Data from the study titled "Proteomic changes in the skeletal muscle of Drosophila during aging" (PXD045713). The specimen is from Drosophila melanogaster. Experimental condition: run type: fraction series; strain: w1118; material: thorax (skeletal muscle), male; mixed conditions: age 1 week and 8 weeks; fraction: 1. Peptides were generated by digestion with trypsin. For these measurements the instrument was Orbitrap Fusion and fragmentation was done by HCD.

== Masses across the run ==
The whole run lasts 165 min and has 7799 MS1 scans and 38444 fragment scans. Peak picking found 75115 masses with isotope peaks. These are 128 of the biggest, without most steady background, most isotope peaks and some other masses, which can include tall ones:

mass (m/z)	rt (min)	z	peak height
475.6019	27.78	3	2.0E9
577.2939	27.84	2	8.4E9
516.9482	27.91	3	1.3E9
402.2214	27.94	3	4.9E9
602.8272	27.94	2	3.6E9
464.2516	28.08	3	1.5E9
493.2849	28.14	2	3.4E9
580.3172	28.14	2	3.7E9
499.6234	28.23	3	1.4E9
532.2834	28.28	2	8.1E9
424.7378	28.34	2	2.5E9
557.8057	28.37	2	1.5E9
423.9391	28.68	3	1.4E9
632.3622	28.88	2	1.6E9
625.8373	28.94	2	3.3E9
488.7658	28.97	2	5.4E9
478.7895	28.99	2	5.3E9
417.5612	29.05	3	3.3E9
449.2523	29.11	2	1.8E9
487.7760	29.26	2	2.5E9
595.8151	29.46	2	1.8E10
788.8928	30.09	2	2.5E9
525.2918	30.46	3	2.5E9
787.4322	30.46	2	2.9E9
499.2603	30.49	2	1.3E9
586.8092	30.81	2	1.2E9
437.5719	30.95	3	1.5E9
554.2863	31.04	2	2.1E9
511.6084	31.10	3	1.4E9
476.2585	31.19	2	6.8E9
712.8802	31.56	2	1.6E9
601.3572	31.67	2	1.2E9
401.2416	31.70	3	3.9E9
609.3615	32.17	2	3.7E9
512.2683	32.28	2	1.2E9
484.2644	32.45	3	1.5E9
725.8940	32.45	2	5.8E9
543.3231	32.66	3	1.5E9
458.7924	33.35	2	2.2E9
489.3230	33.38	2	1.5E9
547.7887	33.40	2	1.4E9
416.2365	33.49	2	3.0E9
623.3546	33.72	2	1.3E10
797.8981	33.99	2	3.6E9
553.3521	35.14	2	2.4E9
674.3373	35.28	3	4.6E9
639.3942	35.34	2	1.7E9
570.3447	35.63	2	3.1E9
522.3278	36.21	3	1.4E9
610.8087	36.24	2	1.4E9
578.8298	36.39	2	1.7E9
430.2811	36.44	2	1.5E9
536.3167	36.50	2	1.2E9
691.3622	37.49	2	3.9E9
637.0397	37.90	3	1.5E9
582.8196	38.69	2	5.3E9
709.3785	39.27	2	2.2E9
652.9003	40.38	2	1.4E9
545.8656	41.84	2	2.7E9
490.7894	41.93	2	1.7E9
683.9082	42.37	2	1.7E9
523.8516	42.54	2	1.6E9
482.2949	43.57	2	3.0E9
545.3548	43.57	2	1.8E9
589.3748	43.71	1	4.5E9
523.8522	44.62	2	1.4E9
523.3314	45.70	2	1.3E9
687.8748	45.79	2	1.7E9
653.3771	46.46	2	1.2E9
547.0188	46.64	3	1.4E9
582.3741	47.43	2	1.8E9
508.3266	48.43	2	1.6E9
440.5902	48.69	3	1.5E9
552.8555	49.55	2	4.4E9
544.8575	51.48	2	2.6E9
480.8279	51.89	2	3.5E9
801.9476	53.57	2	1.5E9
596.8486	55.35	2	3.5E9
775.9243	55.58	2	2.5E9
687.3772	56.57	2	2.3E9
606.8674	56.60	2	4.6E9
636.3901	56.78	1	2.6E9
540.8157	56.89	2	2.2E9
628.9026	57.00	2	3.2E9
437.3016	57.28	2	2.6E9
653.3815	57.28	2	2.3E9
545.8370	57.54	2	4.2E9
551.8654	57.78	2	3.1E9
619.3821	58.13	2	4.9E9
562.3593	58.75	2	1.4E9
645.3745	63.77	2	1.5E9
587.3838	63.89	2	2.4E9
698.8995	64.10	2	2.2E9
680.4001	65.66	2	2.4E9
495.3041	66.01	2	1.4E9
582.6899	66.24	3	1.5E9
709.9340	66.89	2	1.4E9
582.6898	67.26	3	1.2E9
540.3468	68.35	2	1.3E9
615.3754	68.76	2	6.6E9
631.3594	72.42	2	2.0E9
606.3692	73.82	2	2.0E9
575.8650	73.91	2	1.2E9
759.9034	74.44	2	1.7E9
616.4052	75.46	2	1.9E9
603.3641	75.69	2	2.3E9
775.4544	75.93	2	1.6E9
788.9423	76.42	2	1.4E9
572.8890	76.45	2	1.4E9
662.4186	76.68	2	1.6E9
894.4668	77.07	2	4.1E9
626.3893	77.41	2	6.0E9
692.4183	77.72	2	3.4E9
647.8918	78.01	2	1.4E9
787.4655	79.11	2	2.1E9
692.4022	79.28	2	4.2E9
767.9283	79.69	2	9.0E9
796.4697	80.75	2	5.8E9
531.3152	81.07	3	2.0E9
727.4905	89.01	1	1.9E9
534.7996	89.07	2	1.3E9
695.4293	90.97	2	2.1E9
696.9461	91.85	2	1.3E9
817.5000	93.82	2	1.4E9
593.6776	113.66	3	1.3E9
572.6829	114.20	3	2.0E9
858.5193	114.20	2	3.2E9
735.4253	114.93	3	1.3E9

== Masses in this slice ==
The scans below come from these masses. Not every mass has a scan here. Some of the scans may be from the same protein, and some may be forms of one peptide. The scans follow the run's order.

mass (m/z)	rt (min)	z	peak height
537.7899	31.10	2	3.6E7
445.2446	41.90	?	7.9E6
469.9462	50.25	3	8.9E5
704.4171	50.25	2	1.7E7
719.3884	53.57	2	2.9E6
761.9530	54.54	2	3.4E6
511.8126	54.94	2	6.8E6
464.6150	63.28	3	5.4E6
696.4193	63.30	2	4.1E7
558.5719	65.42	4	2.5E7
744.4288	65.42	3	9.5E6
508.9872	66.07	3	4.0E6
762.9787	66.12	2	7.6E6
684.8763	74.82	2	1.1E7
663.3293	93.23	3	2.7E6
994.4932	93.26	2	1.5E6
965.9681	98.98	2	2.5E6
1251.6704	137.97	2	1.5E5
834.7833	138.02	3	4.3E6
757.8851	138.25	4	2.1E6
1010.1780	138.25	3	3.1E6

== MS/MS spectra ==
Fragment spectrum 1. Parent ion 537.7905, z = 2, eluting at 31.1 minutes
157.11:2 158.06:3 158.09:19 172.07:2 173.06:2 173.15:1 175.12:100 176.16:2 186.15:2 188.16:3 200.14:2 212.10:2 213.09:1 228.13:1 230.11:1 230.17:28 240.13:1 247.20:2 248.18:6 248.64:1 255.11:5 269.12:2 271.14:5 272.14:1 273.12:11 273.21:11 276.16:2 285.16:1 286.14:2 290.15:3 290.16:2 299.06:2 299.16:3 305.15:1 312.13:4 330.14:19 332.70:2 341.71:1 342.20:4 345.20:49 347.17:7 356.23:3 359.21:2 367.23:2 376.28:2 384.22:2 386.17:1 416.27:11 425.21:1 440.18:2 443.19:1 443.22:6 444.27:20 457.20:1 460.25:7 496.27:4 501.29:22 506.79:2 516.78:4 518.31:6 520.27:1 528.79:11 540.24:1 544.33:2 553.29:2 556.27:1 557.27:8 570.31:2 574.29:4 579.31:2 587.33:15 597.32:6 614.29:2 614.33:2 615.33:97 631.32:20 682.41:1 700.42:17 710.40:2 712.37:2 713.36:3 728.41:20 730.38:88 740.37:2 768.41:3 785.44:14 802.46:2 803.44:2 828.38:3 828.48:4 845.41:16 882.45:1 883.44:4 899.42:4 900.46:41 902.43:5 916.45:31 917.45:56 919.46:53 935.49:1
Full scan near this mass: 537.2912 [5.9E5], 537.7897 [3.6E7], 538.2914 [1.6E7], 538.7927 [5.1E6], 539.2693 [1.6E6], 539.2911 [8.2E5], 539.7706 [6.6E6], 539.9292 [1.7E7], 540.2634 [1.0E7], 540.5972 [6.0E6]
First choice: [+229.1629]-DVGNIGDR (high, 99%)
From: Wiskott-Aldrich syndrome protein family member (SCAR, F2FB81)
Peak assignments: 175.12 [y1+]; 615.33 [b4+]; 730.38 [y7+]; 345.20 [b1+]; 900.46 [b7+]; 230.17 [tag ion]; 501.29 [b3+]; 631.32 [y6+]; 728.41 [b5+]; 444.27 [b2+]; 158.09 [y1-NH3+]; 330.14 [y3-NH3+]; 700.42 [a5+]; 587.33 [a4+]; 785.44 [b6+]; 416.27 [a2+]; 528.79 [precursor-H2O++]; 273.12 [y2-NH3+]; 557.27 [y5-NH3+]; 460.25 [y4+]; 347.17 [y3+]; 443.22 [y4-NH3+]; 597.32 [b4-H2O+]; 271.14 [internal VGN]; 883.44 [b7-NH3+]; 574.29 [y5+]; 290.15 [y2+]; 713.36 [y7-NH3+]; 768.41 [b6-NH3+]; 172.07 [internal GN]; 173.06 [internal GD]; 157.11 [y1-H2O+]; 614.29 [y6-NH3+]; 286.14 [internal IGD]; 712.37 [y7-H2O+]; 384.22 [internal VGNI]; 710.40 [b5-H2O+]; 200.14 [internal NI-CO]; 882.45 [b7-H2O+]; 285.16 [internal GNI]; 228.13 [internal NI]; 272.14 [y2-H2O+]

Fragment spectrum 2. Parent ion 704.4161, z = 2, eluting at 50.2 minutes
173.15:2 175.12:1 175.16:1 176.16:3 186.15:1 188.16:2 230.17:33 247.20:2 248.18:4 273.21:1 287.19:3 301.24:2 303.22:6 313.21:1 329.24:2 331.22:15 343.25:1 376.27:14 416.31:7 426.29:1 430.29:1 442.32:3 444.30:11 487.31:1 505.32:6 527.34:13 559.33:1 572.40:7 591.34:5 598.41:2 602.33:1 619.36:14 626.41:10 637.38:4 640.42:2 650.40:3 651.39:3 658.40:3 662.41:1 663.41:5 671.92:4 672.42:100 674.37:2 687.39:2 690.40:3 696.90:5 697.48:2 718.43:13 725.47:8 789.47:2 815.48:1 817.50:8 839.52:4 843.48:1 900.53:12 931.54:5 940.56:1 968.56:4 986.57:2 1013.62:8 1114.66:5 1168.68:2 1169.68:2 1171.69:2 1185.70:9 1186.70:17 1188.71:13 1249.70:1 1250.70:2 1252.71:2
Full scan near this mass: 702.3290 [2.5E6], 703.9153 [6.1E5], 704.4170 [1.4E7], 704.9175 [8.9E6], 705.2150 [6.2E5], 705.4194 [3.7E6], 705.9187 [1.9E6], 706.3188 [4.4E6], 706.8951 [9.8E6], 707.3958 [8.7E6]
First choice: [+229.1629]-TLM[+15.9949]VVNEK[+229.1629] (high, 99%)
From: RH59033p (Marc, Q8SXE5)
Peak assignments: 672.42 [precursor-CH4SO++]; 230.17 [tag ion]; 331.22 [b1+]; 376.27 [y1+]; 619.36 [y3+]; 718.43 [y4+]; 527.34 [b3-CH4SO+]; 900.53 [y6-CH4SO+]; 444.30 [b2+]; 626.41 [b4-CH4SO+]; 725.47 [b5-CH4SO+]; 817.50 [y5+]; 1013.62 [y7-CH4SO+]; 416.31 [a2+]; 303.22 [a1+]; 505.32 [y2+]; 591.34 [b3+]; 839.52 [b6-CH4SO+]; 968.56 [b7-CH4SO+]; 690.40 [b4+]; 789.47 [b5+]; 662.41 [a4+]; 426.29 [b2-H2O+]; 487.31 [y2-H2O+]; 602.33 [y3-NH3+]

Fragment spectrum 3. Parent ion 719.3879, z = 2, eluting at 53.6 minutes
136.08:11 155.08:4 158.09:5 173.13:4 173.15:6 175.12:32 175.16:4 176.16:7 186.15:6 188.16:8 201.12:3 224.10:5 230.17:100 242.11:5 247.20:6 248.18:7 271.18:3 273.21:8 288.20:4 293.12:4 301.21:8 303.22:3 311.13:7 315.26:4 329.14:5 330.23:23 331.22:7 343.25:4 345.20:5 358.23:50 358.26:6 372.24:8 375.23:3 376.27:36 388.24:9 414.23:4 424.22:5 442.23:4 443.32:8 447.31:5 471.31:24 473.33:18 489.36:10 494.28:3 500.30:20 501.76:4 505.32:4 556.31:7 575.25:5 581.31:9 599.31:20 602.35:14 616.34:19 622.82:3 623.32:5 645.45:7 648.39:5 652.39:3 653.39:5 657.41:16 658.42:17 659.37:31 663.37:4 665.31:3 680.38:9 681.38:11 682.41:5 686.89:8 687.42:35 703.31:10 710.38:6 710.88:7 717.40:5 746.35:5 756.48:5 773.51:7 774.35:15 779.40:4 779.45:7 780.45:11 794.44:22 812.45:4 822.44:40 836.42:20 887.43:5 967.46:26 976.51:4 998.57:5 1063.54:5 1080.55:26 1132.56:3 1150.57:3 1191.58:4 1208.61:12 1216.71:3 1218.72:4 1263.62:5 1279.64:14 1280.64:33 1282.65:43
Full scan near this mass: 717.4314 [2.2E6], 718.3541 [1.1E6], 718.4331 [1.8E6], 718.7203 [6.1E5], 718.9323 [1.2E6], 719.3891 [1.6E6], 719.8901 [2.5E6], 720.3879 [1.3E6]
First choice: [+229.1629]-QIMGYPGSSIR (high, 99%)
From: RNA-binding protein 4F (Rnp4F, Q9W4D2)
Peak assignments: 230.17 [tag ion]; 358.23 [b1+]; 822.44 [b5+]; 175.12 [y1+]; 659.37 [b4+]; 967.46 [y9+]; 1080.55 [y10+]; 471.31 [b2+]; 330.23 [a1+]; 794.44 [a5+]; 836.42 [y8+]; 599.31 [y6-NH3+]; 616.34 [y6+]; 602.35 [b3+]; 136.08 [immonium Y]; 443.32 [a2+]; 710.88 [precursor-NH3++]; 710.38 [precursor-H2O++]; 158.09 [y1-NH3+]; 242.11 [internal PGS]; 224.10 [internal PGS-H2O]; 329.14 [internal PGSS]; 1063.54 [b8+]; 288.20 [y2+]; 779.40 [y7+]; 976.51 [b7+]; 442.23 [internal PGSSI]; 1150.57 [b9+]; 271.18 [y2-NH3+]; 375.23 [y3+]; 1132.56 [b9-H2O+]

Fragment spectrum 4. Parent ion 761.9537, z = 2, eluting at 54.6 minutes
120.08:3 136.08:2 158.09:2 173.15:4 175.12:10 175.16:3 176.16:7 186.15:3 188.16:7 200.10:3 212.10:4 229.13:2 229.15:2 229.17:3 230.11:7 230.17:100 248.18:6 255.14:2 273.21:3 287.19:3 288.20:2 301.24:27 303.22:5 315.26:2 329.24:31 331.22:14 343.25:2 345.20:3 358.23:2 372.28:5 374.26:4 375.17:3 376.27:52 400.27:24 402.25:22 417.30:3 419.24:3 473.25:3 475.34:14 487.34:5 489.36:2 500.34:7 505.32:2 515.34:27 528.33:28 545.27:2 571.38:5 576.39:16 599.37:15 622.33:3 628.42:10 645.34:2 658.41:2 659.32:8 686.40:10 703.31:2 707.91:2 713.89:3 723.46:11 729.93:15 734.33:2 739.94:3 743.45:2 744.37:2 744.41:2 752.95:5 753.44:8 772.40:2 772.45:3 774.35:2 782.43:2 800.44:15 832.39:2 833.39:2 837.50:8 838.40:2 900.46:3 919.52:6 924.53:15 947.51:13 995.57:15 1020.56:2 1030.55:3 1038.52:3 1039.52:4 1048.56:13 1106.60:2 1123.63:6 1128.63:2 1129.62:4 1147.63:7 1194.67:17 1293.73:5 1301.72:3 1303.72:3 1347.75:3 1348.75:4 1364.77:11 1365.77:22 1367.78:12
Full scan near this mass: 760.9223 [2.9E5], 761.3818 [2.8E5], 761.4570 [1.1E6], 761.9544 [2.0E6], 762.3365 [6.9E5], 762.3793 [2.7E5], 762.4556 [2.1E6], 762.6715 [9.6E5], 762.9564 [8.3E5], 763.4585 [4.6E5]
First choice: [+229.1629]-VAQASNFTVK[+229.1629] (high, 99%)
From: LD29322p (Dmel\CG8507, Q9VH64)
Peak assignments: 230.17 [tag ion]; 376.27 [y1+]; 329.24 [b1+]; 528.33 [b3+]; 301.24 [a1+]; 400.27 [b2+]; 1194.67 [y9+]; 576.39 [y3+]; 800.44 [b6+]; 924.53 [y6+]; 995.57 [y7+]; 599.37 [b4+]; 475.34 [y2+]; 1048.56 [b8+]; 947.51 [b7+]; 723.46 [y4+]; 686.40 [b5+]; 837.50 [y5+]; 753.44 [precursor-NH3++]; 1147.63 [b9+]; 500.34 [a3+]; 1123.63 [y8+]; 919.52 [a7+]; 372.28 [a2+]; 571.38 [a4+]; 752.95 [precursor-H2O++]; 1129.62 [b9-H2O+]; 120.08 [immonium F]; 1030.55 [b8-H2O+]; 772.45 [a6+]; 200.10 [internal AQ]; 658.41 [a5+]; 1106.60 [y8-NH3+]; 1020.56 [a8+]; 782.43 [b6-H2O+]

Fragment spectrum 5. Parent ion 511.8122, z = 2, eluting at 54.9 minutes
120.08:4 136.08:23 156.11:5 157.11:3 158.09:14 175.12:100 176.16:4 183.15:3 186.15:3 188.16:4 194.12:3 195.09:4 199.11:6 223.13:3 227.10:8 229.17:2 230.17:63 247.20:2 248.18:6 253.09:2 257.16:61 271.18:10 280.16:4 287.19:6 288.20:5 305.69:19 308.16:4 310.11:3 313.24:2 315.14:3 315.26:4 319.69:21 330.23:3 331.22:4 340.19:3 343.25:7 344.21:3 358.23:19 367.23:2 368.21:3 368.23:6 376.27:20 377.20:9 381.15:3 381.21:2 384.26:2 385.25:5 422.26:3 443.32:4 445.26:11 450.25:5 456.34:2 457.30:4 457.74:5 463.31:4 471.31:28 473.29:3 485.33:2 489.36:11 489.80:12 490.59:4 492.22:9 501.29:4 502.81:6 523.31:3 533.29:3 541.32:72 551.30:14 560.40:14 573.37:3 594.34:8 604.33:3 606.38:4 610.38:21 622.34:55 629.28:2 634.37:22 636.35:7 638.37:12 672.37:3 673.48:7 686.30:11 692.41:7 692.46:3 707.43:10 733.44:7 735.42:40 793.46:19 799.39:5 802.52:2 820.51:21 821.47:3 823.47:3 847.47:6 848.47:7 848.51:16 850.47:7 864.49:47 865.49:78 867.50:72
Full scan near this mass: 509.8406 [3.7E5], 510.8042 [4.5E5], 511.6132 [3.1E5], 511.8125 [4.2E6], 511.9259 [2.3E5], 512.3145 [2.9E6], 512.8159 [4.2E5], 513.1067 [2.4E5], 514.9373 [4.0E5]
First choice: [+229.1629]-GYTALLR (high, 98%)
From: non-specific serine/threonine protein kinase (dop, Q9VUQ9)
Peak assignments: 175.12 [y1+]; 230.17 [tag ion]; 622.34 [b4+]; 735.42 [b5+]; 136.08 [immonium Y]; 820.51 [a6+]; 848.51 [b6+]; 551.30 [b3+]; 158.09 [y1-NH3+]; 271.18 [y2-NH3+]; 707.43 [a5+]; 594.34 [a4+]; 502.81 [precursor-H2O++]; 287.19 [b1+]; 450.25 [b2+]; 288.20 [y2+]; 533.29 [b3-H2O+]; 422.26 [a2+]; 573.37 [y5+]; 157.11 [y1-H2O+]; 604.33 [b4-H2O+]; 523.31 [a3+]; 384.26 [y3-NH3+]

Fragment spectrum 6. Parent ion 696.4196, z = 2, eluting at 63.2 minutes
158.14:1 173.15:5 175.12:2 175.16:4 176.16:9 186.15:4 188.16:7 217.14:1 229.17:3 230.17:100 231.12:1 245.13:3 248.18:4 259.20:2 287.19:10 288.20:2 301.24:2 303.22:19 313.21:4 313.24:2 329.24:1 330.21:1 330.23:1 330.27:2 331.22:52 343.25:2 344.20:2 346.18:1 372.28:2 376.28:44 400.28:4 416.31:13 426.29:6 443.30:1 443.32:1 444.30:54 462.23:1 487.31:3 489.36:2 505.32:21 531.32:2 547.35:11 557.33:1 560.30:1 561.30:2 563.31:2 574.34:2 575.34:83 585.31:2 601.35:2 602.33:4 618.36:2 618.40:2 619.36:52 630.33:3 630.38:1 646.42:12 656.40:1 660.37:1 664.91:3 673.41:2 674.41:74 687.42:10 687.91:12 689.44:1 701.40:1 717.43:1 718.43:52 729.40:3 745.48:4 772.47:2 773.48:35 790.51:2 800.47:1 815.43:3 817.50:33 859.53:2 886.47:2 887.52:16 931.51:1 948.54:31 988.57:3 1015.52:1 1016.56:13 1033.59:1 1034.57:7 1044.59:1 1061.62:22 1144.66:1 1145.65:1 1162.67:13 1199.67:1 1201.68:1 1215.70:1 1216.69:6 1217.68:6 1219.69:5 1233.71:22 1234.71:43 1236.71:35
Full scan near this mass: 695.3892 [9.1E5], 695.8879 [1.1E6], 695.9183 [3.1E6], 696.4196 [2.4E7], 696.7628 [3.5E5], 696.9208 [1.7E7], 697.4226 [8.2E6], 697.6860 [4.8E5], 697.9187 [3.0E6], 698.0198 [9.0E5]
Compared with scan 2, this peptide measures about 15.99 Da lighter. Shared peaks include that scan's b1+, b2+, y1+, y2+, y3+, y4+ and y5+. Moved by the same mass: scan 2's b3+ to 575.34, b4+ to 674.41, b5+ to 773.48.
First choice: [+229.1629]-TLMVVNEK[+229.1629] (high, 99%)
From: RH59033p (Marc, Q8SXE5)
Peak assignments: 230.17 [tag ion]; 575.34 [b3+]; 674.41 [b4+]; 444.30 [b2+]; 331.22 [b1+]; 619.36 [y3+]; 718.43 [y4+]; 376.28 [y1+]; 773.48 [b5+]; 817.50 [y5+]; 948.54 [y6+]; 1061.62 [y7+]; 505.32 [y2+]; 303.22 [a1+]; 887.52 [b6+]; 416.31 [a2+]; 1016.56 [b7+]; 687.91 [precursor-NH3++]; 646.42 [a4+]; 547.35 [a3+]; 687.42 [precursor-H2O++]; 426.29 [b2-H2O+]; 602.33 [y3-NH3+]; 745.48 [a5+]; 988.57 [a7+]; 487.31 [y2-H2O+]; 245.13 [internal LM]; 859.53 [a6+]; 344.20 [internal LMV]; 531.32 [y7++]; 601.35 [y3-H2O+]; 701.40 [y4-NH3+]; 1044.59 [y7-NH3+]; 217.14 [internal LM-CO]; 800.47 [y5-NH3+]; 231.12 [internal MV]; 656.40 [b4-H2O+]; 557.33 [b3-H2O+]; 931.51 [y6-NH3+]

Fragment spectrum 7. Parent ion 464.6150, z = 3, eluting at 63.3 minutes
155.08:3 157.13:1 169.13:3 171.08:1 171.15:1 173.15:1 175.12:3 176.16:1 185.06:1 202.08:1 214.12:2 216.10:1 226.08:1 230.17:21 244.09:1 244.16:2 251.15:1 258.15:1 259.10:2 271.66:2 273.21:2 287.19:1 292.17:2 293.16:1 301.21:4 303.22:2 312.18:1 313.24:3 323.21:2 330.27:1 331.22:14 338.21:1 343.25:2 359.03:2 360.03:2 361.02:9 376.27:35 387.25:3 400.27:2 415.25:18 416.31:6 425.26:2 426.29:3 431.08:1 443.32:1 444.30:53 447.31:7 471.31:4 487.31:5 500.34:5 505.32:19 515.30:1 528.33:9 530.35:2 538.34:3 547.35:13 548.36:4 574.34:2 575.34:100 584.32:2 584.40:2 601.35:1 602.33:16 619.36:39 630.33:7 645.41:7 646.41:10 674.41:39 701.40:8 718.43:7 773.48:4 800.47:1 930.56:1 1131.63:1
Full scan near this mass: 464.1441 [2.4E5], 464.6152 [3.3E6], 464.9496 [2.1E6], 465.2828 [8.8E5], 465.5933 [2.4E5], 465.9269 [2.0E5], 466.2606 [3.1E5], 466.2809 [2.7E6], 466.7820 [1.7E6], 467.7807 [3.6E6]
The same neutral mass as scan 6, in a different charge state and at about the same time. The peaks in common include scan 6's b2+, b3+, b4+, b5+, y1+, y2+, y3+ and y4+.
First choice: [+229.1629]-TLMVVNEK[+229.1629] (high, 99%)
From: RH59033p (Marc, Q8SXE5)
Peak assignments: 575.34 [b3+]; 444.30 [b2+]; 674.41 [b4+]; 619.36 [y3+]; 376.27 [y1+]; 230.17 [tag ion]; 505.32 [y2+]; 602.33 [y3-NH3+]; 331.22 [b1+]; 547.35 [a3+]; 646.41 [a4+]; 701.40 [y4-NH3+]; 718.43 [y4+]; 416.31 [a2+]; 487.31 [y2-H2O+]; 773.48 [b5+]; 426.29 [b2-H2O+]; 303.22 [a1+]; 214.12 [internal VN]; 244.16 [y2-H2O++]; 216.10 [internal NE-CO]; 800.47 [y5-NH3+]; 226.08 [internal NE-H2O]; 601.35 [y3-H2O+]; 244.09 [internal NE]

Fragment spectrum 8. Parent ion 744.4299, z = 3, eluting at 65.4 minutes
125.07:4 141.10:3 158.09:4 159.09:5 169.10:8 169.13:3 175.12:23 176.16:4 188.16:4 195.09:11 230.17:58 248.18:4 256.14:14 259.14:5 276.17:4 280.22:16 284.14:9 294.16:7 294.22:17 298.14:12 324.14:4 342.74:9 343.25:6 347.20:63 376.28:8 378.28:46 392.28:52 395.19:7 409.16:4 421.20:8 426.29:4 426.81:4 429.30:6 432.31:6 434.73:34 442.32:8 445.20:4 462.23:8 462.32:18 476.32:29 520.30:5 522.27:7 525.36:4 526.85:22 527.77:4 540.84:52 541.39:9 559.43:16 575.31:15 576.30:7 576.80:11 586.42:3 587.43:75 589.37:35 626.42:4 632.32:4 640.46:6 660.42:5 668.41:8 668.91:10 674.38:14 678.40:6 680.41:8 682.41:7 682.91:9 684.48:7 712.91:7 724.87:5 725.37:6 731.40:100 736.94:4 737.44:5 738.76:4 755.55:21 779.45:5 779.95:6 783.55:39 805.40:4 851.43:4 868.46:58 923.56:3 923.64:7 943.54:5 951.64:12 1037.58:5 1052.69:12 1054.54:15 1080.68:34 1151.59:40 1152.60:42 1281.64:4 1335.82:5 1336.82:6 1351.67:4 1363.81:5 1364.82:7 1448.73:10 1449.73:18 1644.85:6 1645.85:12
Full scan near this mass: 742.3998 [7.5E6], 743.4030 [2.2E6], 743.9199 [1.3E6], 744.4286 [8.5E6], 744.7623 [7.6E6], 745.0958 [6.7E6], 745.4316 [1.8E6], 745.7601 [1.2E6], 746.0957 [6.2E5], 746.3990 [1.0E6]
First choice: [+229.1629]-K[+229.1629]PVPAEPWHGVLDATR (high, 99%)
From: Carboxylic ester hydrolase (Ace, E1JIJ8)
Peak assignments: 731.40 [y7+]; 587.43 [b1+]; 347.20 [y3+]; 868.46 [y8+]; 230.17 [tag ion]; 540.84 [b6++]; 392.28 [b3++]; 1152.60 [y10+ isotope]; 1151.59 [y10+]; 783.55 [b3+]; 589.37 [b7++]; 434.73 [y8++]; 1080.68 [b6+]; 476.32 [b5++]; 175.12 [y1+]; 755.55 [a3+]; 294.22 [b1++]; 559.43 [a1+]; 1054.54 [y9+]; 575.31 [y5+]; 674.38 [y6+]; 256.14 [internal PW-CO]; 298.14 [internal PAE]; 1645.85 [y15+ isotope]; 951.64 [b5+]; 1052.69 [a6+]; 195.09 [internal HG]; 1448.73 [y13+]; 342.74 [b2++]; 284.14 [internal PW]; 682.91 [b8++ isotope]; 462.23 [y4+]; 421.20 [internal PWH]; 169.10 [internal PA]; 682.41 [b8++]; 576.30 [y10++]; 684.48 [b2+]; 294.16 [internal HGV]; 1364.82 [b8+ isotope]; 923.64 [a5+]; 395.19 [internal PAEP]; 1336.82 [a8+ isotope]; 779.95 [b10++ isotope]; 1644.85 [y15+]; 725.37 [y13++ isotope]; 1363.81 [b8+]; 159.09 [immonium W]; 1335.82 [a8+]; 259.14 [y2-NH3+]; 779.45 [b10++]; 724.87 [y13++]; 324.14 [internal WH]; 445.20 [y4-NH3+]; 851.43 [y8-NH3+]; 527.77 [y9++]; 1351.67 [y12+]; 158.09 [y1-NH3+]; 276.17 [y2+]; 738.76 [precursor-NH3+++]; 141.10 [internal PA-CO]

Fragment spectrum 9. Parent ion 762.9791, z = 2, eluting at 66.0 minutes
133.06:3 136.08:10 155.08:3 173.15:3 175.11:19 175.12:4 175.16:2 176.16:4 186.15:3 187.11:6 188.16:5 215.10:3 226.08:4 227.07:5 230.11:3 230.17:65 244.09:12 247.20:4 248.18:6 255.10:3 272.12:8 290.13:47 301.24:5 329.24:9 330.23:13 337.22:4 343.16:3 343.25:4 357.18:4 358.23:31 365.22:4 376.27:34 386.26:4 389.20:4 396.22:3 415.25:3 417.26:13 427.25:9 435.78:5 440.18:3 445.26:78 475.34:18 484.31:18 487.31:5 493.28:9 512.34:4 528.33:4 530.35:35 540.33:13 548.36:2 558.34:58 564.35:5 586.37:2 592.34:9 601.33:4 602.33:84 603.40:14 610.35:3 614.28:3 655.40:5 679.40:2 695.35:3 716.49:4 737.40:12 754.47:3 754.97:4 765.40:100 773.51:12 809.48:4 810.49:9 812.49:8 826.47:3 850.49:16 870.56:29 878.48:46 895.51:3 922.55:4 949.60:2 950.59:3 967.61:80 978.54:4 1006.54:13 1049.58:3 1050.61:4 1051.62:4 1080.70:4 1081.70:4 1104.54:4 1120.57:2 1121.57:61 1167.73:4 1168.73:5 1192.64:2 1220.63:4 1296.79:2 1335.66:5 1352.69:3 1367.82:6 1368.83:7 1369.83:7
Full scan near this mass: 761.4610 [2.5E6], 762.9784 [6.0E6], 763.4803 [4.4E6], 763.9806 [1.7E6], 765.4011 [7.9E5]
First choice: [+229.1629]-QSLPPGLQVK[+229.1629] (high, 99%)
From: Large ribosomal subunit protein eL38 (RpL38, Q9W5N2)
Peak assignments: 967.61 [y7+]; 445.26 [b2+]; 230.17 [tag ion]; 558.34 [b3+]; 530.35 [a3+]; 376.27 [y1+]; 358.23 [b1+]; 870.56 [y6+]; 484.31 [y7++]; 475.34 [y2+]; 603.40 [y3+]; 330.23 [a1+]; 540.33 [b3-H2O+]; 417.26 [a2+]; 773.51 [y5+]; 427.25 [b2-H2O+]; 592.34 [internal PPGLQV]; 493.28 [internal PPGLQ]; 655.40 [b4+]; 1168.73 [y9+ isotope]; 435.78 [y6++]; 716.49 [y4+]; 1081.70 [y8+ isotope]; 1051.62 [b8+ isotope]; 754.97 [precursor-NH3++ isotope]; 1080.70 [y8+]; 365.22 [internal LPPG]; 1167.73 [y9+]; 922.55 [b7+]; 1050.61 [b8+]; 396.22 [internal PGLQ]; 950.59 [y7-NH3+]; 754.47 [precursor-NH3++]; 586.37 [y3-NH3+]

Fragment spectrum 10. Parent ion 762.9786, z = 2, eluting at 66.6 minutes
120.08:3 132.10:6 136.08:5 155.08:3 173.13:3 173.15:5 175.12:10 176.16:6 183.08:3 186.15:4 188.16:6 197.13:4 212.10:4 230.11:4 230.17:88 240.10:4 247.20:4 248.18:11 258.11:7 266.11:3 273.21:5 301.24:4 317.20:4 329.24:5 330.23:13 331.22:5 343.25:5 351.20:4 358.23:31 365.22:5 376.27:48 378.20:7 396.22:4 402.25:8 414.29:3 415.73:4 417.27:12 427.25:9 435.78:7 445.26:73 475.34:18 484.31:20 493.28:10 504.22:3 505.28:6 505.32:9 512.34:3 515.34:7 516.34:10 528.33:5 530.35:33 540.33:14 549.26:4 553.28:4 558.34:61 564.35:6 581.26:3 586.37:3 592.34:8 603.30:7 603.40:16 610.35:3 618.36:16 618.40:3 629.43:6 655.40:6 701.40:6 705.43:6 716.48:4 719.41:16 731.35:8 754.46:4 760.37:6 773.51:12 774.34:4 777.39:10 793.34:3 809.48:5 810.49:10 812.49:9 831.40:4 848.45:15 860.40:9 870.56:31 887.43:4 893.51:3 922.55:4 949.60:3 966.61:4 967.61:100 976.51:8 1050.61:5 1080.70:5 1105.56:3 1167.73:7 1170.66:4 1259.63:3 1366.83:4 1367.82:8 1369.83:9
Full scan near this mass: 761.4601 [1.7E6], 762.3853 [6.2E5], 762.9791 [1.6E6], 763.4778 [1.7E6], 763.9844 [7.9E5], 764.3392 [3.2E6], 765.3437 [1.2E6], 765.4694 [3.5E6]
Same precursor as scan 9. The peaks in common include scan 9's y4+, y5+, y6+, y6++, y7+, y7++, y8+ and y9+.
First choice: [+229.1629]-QSLPPGLQVK[+229.1629] (high, 99%)
From: Large ribosomal subunit protein eL38 (RpL38, Q9W5N2)
Peak assignments: 967.61 [y7+]; 230.17 [tag ion]; 445.26 [b2+]; 558.34 [b3+]; 376.27 [y1+]; 530.35 [a3+]; 358.23 [b1+]; 870.56 [y6+]; 484.31 [y7++]; 475.34 [y2+]; 603.40 [y3+]; 540.33 [b3-H2O+]; 330.23 [a1+]; 417.27 [a2+]; 773.51 [y5+]; 493.28 [internal PPGLQ]; 427.25 [b2-H2O+]; 592.34 [internal PPGLQV]; 1167.73 [y9+]; 435.78 [y6++]; 655.40 [b4+]; 1080.70 [y8+]; 365.22 [internal LPPG]; 1050.61 [b8+]; 396.22 [internal PGLQ]; 922.55 [b7+]; 716.48 [y4+]; 754.46 [precursor-NH3++]; 586.37 [y3-NH3+]; 155.08 [internal PG]

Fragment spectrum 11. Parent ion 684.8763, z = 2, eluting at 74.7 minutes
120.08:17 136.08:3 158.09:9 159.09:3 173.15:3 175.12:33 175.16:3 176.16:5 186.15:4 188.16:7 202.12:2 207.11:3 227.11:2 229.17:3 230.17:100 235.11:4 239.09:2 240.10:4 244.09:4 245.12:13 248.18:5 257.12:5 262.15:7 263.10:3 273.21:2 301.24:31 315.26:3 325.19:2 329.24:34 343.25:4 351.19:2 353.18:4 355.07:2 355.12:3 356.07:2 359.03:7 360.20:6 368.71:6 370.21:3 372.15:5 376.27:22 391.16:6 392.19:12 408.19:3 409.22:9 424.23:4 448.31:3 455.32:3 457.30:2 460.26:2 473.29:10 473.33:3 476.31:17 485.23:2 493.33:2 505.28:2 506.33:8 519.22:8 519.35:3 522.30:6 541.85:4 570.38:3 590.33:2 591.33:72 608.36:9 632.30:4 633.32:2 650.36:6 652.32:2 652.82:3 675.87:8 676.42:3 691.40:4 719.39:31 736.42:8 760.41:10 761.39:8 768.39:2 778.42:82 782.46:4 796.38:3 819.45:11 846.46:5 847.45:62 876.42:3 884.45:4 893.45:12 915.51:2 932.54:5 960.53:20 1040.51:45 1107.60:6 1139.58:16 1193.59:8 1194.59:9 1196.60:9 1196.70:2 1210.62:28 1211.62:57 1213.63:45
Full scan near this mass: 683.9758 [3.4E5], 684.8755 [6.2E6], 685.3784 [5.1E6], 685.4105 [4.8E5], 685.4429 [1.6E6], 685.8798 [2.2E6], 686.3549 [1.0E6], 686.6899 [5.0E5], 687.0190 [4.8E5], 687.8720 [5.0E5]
First choice: [+229.1629]-VFDQQIFSR (high, 99%)
From: Wiskott-Aldrich syndrome protein family member (SCAR, F2FB81)
Peak assignments: 230.17 [tag ion]; 778.42 [y6+]; 591.33 [b3+]; 847.45 [b5+]; 1040.51 [y8+]; 329.24 [b1+]; 175.12 [y1+]; 719.39 [b4+]; 301.24 [a1+]; 960.53 [b6+]; 476.31 [b2+]; 120.08 [immonium F]; 245.12 [y2-NH3+]; 392.19 [y3-NH3+]; 893.45 [y7+]; 819.45 [a5+]; 760.41 [y6-H2O+]; 409.22 [y3+]; 158.09 [y1-NH3+]; 675.87 [precursor-H2O++]; 519.22 [internal FDQQ]; 761.39 [y6-NH3+]; 262.15 [y2+]; 650.36 [y5+]; 522.30 [y4+]; 391.16 [internal FDQ]; 1107.60 [b7+]; 257.12 [internal QQ]; 932.54 [a6+]; 372.15 [internal DQQ]; 691.40 [a4+]; 235.11 [internal FS]; 244.09 [internal DQ]; 448.31 [a2+]; 370.21 [internal QQI]; 207.11 [internal FS-CO]; 876.42 [y7-NH3+]; 263.10 [internal FD]; 485.23 [internal DQQI]; 505.28 [y4-NH3+]

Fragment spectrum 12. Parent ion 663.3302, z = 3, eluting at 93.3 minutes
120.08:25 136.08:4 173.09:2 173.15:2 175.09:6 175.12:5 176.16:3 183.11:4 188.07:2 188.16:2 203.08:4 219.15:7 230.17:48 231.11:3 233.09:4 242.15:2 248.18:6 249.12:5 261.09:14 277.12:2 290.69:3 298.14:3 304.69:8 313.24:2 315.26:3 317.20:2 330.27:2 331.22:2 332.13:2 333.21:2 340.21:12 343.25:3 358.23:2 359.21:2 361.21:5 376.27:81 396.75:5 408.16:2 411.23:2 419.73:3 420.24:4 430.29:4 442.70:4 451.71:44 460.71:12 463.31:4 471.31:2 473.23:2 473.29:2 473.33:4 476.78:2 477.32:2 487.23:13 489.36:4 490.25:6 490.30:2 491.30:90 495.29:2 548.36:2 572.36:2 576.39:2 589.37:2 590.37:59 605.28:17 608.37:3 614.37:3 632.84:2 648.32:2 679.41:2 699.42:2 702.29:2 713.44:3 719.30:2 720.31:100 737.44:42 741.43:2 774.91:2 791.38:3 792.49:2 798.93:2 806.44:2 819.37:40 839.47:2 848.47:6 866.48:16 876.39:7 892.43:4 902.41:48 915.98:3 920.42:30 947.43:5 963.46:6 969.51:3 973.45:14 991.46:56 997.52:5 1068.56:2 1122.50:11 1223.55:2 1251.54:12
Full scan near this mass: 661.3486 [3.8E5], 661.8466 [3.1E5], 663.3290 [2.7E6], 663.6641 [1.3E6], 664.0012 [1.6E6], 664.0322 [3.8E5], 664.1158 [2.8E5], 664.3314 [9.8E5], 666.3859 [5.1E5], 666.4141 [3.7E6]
First choice: [+229.1629]-MEDDVTAMEFVDK[+229.1629] (high, 99%)
From: FI09332p (CG7671-RA, B5RJQ1)
Peak assignments: 720.31 [b4+]; 491.30 [y2+]; 376.27 [y1+]; 590.37 [y3+]; 991.46 [b7+]; 230.17 [tag ion]; 902.41 [b6-H2O+]; 737.44 [y4+]; 819.37 [b5+]; 920.42 [b6+]; 120.08 [immonium F]; 605.28 [b3+]; 866.48 [y5+]; 973.45 [b7-H2O+]; 261.09 [internal ME]; 1251.54 [b9+]; 1122.50 [b8+]; 963.46 [a7+]; 490.25 [b2+]; 848.47 [y5-H2O+]; 175.09 [internal AM-CO]; 249.12 [internal EF-CO]; 997.52 [y6+]; 361.21 [b1+]; 892.43 [a6+]; 233.09 [internal ME-CO]; 203.08 [internal AM]; 791.38 [a5+]; 473.29 [y2-H2O+]; 1068.56 [y7+]; 277.12 [internal EF]; 1223.55 [a9+]; 332.13 [internal AME]; 702.29 [b4-H2O+]; 173.09 [internal TA]; 408.16 [internal MEF]; 572.36 [y3-H2O+]; 333.21 [a1+]

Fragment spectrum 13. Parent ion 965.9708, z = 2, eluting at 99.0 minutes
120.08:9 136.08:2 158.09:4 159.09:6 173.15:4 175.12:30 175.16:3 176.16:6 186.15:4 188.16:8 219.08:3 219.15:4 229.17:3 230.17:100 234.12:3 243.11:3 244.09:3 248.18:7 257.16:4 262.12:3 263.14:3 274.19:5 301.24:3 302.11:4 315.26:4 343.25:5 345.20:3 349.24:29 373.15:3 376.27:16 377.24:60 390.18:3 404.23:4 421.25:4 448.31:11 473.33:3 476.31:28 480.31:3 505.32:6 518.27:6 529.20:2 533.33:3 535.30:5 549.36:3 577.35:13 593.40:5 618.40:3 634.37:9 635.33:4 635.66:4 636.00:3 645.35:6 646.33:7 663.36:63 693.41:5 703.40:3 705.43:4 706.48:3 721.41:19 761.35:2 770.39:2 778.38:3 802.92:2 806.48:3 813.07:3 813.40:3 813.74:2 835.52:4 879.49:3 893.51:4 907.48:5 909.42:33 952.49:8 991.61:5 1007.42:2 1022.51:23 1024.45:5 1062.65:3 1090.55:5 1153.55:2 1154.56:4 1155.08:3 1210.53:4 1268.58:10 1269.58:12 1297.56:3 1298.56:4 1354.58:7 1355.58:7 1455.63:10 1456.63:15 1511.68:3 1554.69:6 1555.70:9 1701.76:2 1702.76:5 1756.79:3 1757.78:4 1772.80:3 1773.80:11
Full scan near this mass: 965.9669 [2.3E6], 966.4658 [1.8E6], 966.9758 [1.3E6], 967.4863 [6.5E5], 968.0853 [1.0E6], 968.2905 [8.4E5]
First choice: [+229.1629]-FVTGSWDMDQNFVR (high, 99%)
From: FI09332p (CG7671-RA, B5RJQ1)
Peak assignments: 230.17 [tag ion]; 663.36 [y5+]; 377.24 [b1+]; 909.42 [y7+]; 175.12 [y1+]; 349.24 [a1+]; 476.31 [b2+]; 1022.51 [b7+]; 721.41 [b5+]; 1456.63 [y12+ isotope]; 577.35 [b3+]; 1269.58 [b9+ isotope]; 448.31 [a2+]; 1268.58 [b9+]; 1455.63 [y12+]; 120.08 [immonium F]; 1555.70 [y13+ isotope]; 634.37 [b4+]; 1355.58 [y11+ isotope]; 1354.58 [y11+]; 646.33 [y5-NH3+]; 518.27 [y4-NH3+]; 159.09 [immonium W]; 1554.69 [y13+]; 274.19 [y2+]; 907.48 [b6+]; 535.30 [y4+]; 693.41 [a5+]; 1024.45 [y8+]; 158.09 [y1-NH3+]; 257.16 [y2-NH3+]; 302.11 [internal WD]; 421.25 [y3+]; 1210.53 [y9+]; 1298.56 [y10+ isotope]; 404.23 [y3-NH3+]; 879.49 [a6+]; 243.11 [internal QN]; 390.18 [internal QNF]; 703.40 [b5-H2O+]; 244.09 [internal DQ]; 778.38 [y6+]; 234.12 [internal NF-CO]; 262.12 [internal NF]; 1297.56 [y10+]; 549.36 [a3+]; 1153.55 [b8+]; 761.35 [y6-NH3+]; 1007.42 [y8-NH3+]

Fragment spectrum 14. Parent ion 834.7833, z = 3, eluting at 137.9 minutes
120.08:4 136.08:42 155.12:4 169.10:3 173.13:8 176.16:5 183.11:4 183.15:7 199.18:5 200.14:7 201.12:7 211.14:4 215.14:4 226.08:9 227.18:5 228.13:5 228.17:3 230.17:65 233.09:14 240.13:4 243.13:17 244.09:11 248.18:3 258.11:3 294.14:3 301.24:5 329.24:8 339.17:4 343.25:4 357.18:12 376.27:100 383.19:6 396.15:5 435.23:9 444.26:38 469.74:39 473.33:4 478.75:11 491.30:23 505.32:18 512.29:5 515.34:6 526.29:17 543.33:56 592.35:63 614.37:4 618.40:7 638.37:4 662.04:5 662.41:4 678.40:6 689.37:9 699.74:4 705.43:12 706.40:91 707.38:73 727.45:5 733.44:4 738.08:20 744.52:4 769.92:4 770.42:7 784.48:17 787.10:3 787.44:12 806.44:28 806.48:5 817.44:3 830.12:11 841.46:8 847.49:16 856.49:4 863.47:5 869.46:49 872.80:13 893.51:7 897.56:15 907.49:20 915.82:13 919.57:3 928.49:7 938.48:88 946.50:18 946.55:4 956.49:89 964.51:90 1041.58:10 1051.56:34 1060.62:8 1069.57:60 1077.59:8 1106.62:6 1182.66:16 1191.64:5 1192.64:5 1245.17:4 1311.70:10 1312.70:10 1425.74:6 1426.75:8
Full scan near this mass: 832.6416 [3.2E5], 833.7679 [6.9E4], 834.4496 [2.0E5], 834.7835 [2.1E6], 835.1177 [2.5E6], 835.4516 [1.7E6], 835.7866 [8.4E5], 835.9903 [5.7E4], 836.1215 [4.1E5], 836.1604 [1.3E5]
First choice: [+229.1629]-VDVYYSLLENIGTVDTDK[+229.1629] (high, 99%)
From: LD29322p (Dmel\CG8507, Q9VH64)
Peak assignments: 376.27 [y1+]; 706.40 [b4+]; 964.51 [y7+]; 956.49 [b6+]; 938.48 [b6-H2O+]; 707.38 [y4+]; 230.17 [tag ion]; 592.35 [y3+]; 1069.57 [b7+]; 543.33 [b3+]; 869.46 [b5+]; 136.08 [immonium Y]; 444.26 [b2+]; 1051.56 [b7-H2O+]; 806.44 [y5+]; 491.30 [y2+]; 907.49 [y6+]; 946.50 [y7-H2O+]; 243.13 [internal LE]; 1182.66 [b8+]; 357.18 [internal LEN]; 244.09 [internal EN]; 1041.58 [a7+]; 1312.70 [b9+ isotope]; 1311.70 [b9+]; 689.37 [y4-H2O+]; 226.08 [internal EN-H2O]; 1077.59 [y8+]; 1426.75 [b10+ isotope]; 173.13 [internal SL-CO]; 329.24 [b1+]; 841.46 [a5+]; 200.14 [internal NI-CO]; 928.49 [a6+]; 201.12 [internal SL]; 515.34 [a3+]; 678.40 [a4+]; 1425.74 [b10+]; 227.18 [internal LL]; 228.13 [internal NI]; 301.24 [a1+]; 1192.64 [y9+ isotope]; 1191.64 [y9+]; 199.18 [internal LL-CO]; 215.14 [internal LE-CO]; 183.11 [internal SL-H2O]; 339.17 [internal LEN-H2O]; 817.44 [y13++]

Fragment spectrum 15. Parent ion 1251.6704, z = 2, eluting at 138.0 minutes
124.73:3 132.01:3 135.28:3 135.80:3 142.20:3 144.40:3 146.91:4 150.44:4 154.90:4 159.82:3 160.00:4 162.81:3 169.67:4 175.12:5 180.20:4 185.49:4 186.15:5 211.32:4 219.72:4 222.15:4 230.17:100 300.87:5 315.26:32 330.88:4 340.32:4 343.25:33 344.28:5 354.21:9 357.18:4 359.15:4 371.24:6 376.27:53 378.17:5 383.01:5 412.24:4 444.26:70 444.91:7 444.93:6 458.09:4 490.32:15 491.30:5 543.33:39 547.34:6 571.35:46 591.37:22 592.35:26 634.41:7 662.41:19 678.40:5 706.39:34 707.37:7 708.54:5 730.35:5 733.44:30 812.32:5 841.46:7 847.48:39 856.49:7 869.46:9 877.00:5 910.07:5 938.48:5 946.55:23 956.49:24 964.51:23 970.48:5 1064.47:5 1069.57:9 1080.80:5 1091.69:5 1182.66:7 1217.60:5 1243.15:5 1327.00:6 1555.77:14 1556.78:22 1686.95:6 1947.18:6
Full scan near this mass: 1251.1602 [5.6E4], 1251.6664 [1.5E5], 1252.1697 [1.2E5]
Same neutral mass as scan 14, in a different charge state and at about the same time. Recurring here: scan 14's b6+, b7+, b8+, y1+, y2+, y3+, y4+ and y7+.
First choice: [+229.1629]-VDVYYSLLENIGTVDTDK[+229.1629] (high, 99%)
From: LD29322p (Dmel\CG8507, Q9VH64)
Peak assignments: 230.17 [tag ion]; 444.26 [b2+]; 376.27 [y1+]; 543.33 [b3+]; 706.39 [b4+]; 592.35 [y3+]; 956.49 [b6+]; 964.51 [y7+]; 869.46 [b5+]; 1069.57 [b7+]; 707.37 [y4+]; 1182.66 [b8+]; 841.46 [a5+]; 938.48 [b6-H2O+]; 1243.15 [precursor-NH3++]; 678.40 [a4+]; 491.30 [y2+]; 378.17 [internal DVY]; 357.18 [internal LEN]

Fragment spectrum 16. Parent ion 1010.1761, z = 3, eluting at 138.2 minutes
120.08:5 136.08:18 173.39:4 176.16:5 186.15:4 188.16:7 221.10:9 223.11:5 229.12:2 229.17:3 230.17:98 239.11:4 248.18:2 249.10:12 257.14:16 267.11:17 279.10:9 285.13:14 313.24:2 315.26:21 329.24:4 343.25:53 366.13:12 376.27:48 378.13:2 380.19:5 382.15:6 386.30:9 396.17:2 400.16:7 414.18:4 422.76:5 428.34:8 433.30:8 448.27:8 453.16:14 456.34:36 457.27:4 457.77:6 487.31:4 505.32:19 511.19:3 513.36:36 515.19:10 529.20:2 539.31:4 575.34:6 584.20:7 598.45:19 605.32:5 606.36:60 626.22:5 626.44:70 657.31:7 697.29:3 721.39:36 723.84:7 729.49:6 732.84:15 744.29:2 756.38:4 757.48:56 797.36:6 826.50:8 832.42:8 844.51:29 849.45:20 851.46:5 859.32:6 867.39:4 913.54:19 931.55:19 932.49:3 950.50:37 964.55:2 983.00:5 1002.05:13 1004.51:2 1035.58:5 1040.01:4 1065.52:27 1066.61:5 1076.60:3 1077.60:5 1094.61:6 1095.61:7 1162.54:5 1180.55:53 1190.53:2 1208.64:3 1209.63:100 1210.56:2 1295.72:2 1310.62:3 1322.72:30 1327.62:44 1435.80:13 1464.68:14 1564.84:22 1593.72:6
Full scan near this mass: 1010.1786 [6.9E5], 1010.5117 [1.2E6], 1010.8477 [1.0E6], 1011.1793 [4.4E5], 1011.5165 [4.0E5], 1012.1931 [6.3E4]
First choice: [+229.1629]-LIGIMSSYDLLEHFDDTQDTEK[+229.1629] (high, 99%)
From: LD29322p (Dmel\CG8507, Q9VH64)
Peak assignments: 1209.63 [b9+]; 230.17 [tag ion]; 626.44 [b4+]; 606.36 [y3+]; 757.48 [b5+]; 343.25 [b1+]; 1180.55 [y8+]; 376.27 [y1+]; 1327.62 [y9+]; 950.50 [y6+]; 513.36 [b3+]; 721.39 [y4+]; 456.34 [b2+]; 1322.72 [b10+]; 844.51 [b6+]; 1065.52 [y7+]; 1564.84 [b12+]; 315.26 [a1+]; 849.45 [y5+]; 598.45 [a4+]; 913.54 [b7-H2O+]; 931.55 [b7+]; 505.32 [y2+]; 136.08 [immonium Y]; 267.11 [internal EH]; 257.14 [internal HF-CO]; 732.84 [y10++]; 285.13 [internal HF]; 453.16 [internal SSYD]; 1464.68 [y10+]; 1435.80 [b11+]; 249.10 [internal EH-H2O]; 366.13 [internal SYD]; 515.19 [internal HFDD]; 279.10 [internal YD]; 428.34 [a2+]; 832.42 [y5-NH3+]; 826.50 [b6-H2O+]; 723.84 [y10-H2O++]; 1095.61 [b8+ isotope]; 400.16 [internal HFD]; 797.36 [y11++]; 1593.72 [y11+]; 1094.61 [b8+]; 729.49 [a5+]; 851.46 [b13++]; 380.19 [internal LEH]; 120.08 [immonium F]; 1066.61 [a8+]; 1162.54 [y8-H2O+]; 487.31 [y2-H2O+]; 239.11 [internal EH-CO]; 1040.01 [b16++]; 414.18 [internal EHF]; 932.49 [y6-H2O+]; 1076.60 [b8-H2O+]; 378.13 [internal FDD]; 229.12 [internal DL]; 396.17 [internal EHF-H2O]; 1004.51 [precursor-NH3+++]; 529.20 [internal EHFD]

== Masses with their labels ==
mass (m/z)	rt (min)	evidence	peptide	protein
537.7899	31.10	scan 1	[+229.1629]-DVGNIGDR	SCAR
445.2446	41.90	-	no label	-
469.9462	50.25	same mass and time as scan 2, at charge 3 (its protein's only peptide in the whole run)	[+229.1629]-TLM[+15.9949]VVNEK[+229.1629]	Marc (rests on one peptide)
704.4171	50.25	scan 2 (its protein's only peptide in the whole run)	[+229.1629]-TLM[+15.9949]VVNEK[+229.1629]	Marc (rests on one peptide)
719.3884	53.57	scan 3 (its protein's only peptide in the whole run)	[+229.1629]-QIMGYPGSSIR	Rnp4F (rests on one peptide)
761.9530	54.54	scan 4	[+229.1629]-VAQASNFTVK[+229.1629]	LD29322p (Q9VH64)
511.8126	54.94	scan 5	[+229.1629]-GYTALLR	dop
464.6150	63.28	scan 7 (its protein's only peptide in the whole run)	[+229.1629]-TLMVVNEK[+229.1629]	Marc (rests on one peptide)
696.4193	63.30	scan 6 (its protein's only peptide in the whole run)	[+229.1629]-TLMVVNEK[+229.1629]	Marc (rests on one peptide)
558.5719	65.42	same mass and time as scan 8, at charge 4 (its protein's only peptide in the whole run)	[+229.1629]-K[+229.1629]PVPAEPWHGVLDATR	Ace (rests on one peptide)
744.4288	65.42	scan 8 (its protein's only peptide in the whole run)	[+229.1629]-K[+229.1629]PVPAEPWHGVLDATR	Ace (rests on one peptide)
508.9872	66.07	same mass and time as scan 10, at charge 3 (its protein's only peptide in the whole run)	[+229.1629]-QSLPPGLQVK[+229.1629]	RpL38 (rests on one peptide)
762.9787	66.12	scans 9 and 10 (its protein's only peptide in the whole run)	[+229.1629]-QSLPPGLQVK[+229.1629]	RpL38 (rests on one peptide)
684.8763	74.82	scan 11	[+229.1629]-VFDQQIFSR	SCAR
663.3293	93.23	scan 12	[+229.1629]-MEDDVTAMEFVDK[+229.1629]	FI09332p (B5RJQ1)
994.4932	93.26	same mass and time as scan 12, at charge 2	[+229.1629]-MEDDVTAMEFVDK[+229.1629]	FI09332p (B5RJQ1)
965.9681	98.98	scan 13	[+229.1629]-FVTGSWDMDQNFVR	FI09332p (B5RJQ1)
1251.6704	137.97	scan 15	[+229.1629]-VDVYYSLLENIGTVDTDK[+229.1629]	LD29322p (Q9VH64)
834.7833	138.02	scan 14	[+229.1629]-VDVYYSLLENIGTVDTDK[+229.1629]	LD29322p (Q9VH64)
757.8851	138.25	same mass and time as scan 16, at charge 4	[+229.1629]-LIGIMSSYDLLEHFDDTQDTEK[+229.1629]	LD29322p (Q9VH64)
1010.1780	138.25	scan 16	[+229.1629]-LIGIMSSYDLLEHFDDTQDTEK[+229.1629]	LD29322p (Q9VH64)

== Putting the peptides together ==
- Scans 1 and 11: 2 peptides of Wiskott-Aldrich syndrome protein family member (SCAR, F2FB81). These scans cover residues 60-67 and 108-116 of its 674 residues.
- Scans 4, 14, 15 and 16: 3 peptides of LD29322p (Dmel\CG8507, Q9VH64). These scans cover residues 120-141, 197-214 and 294-303 of its 379 residues.
- Scans 12 and 13: 2 peptides of FI09332p (CG7671-RA, B5RJQ1). These scans cover residues 52-65 and 94-106 of its 379 residues.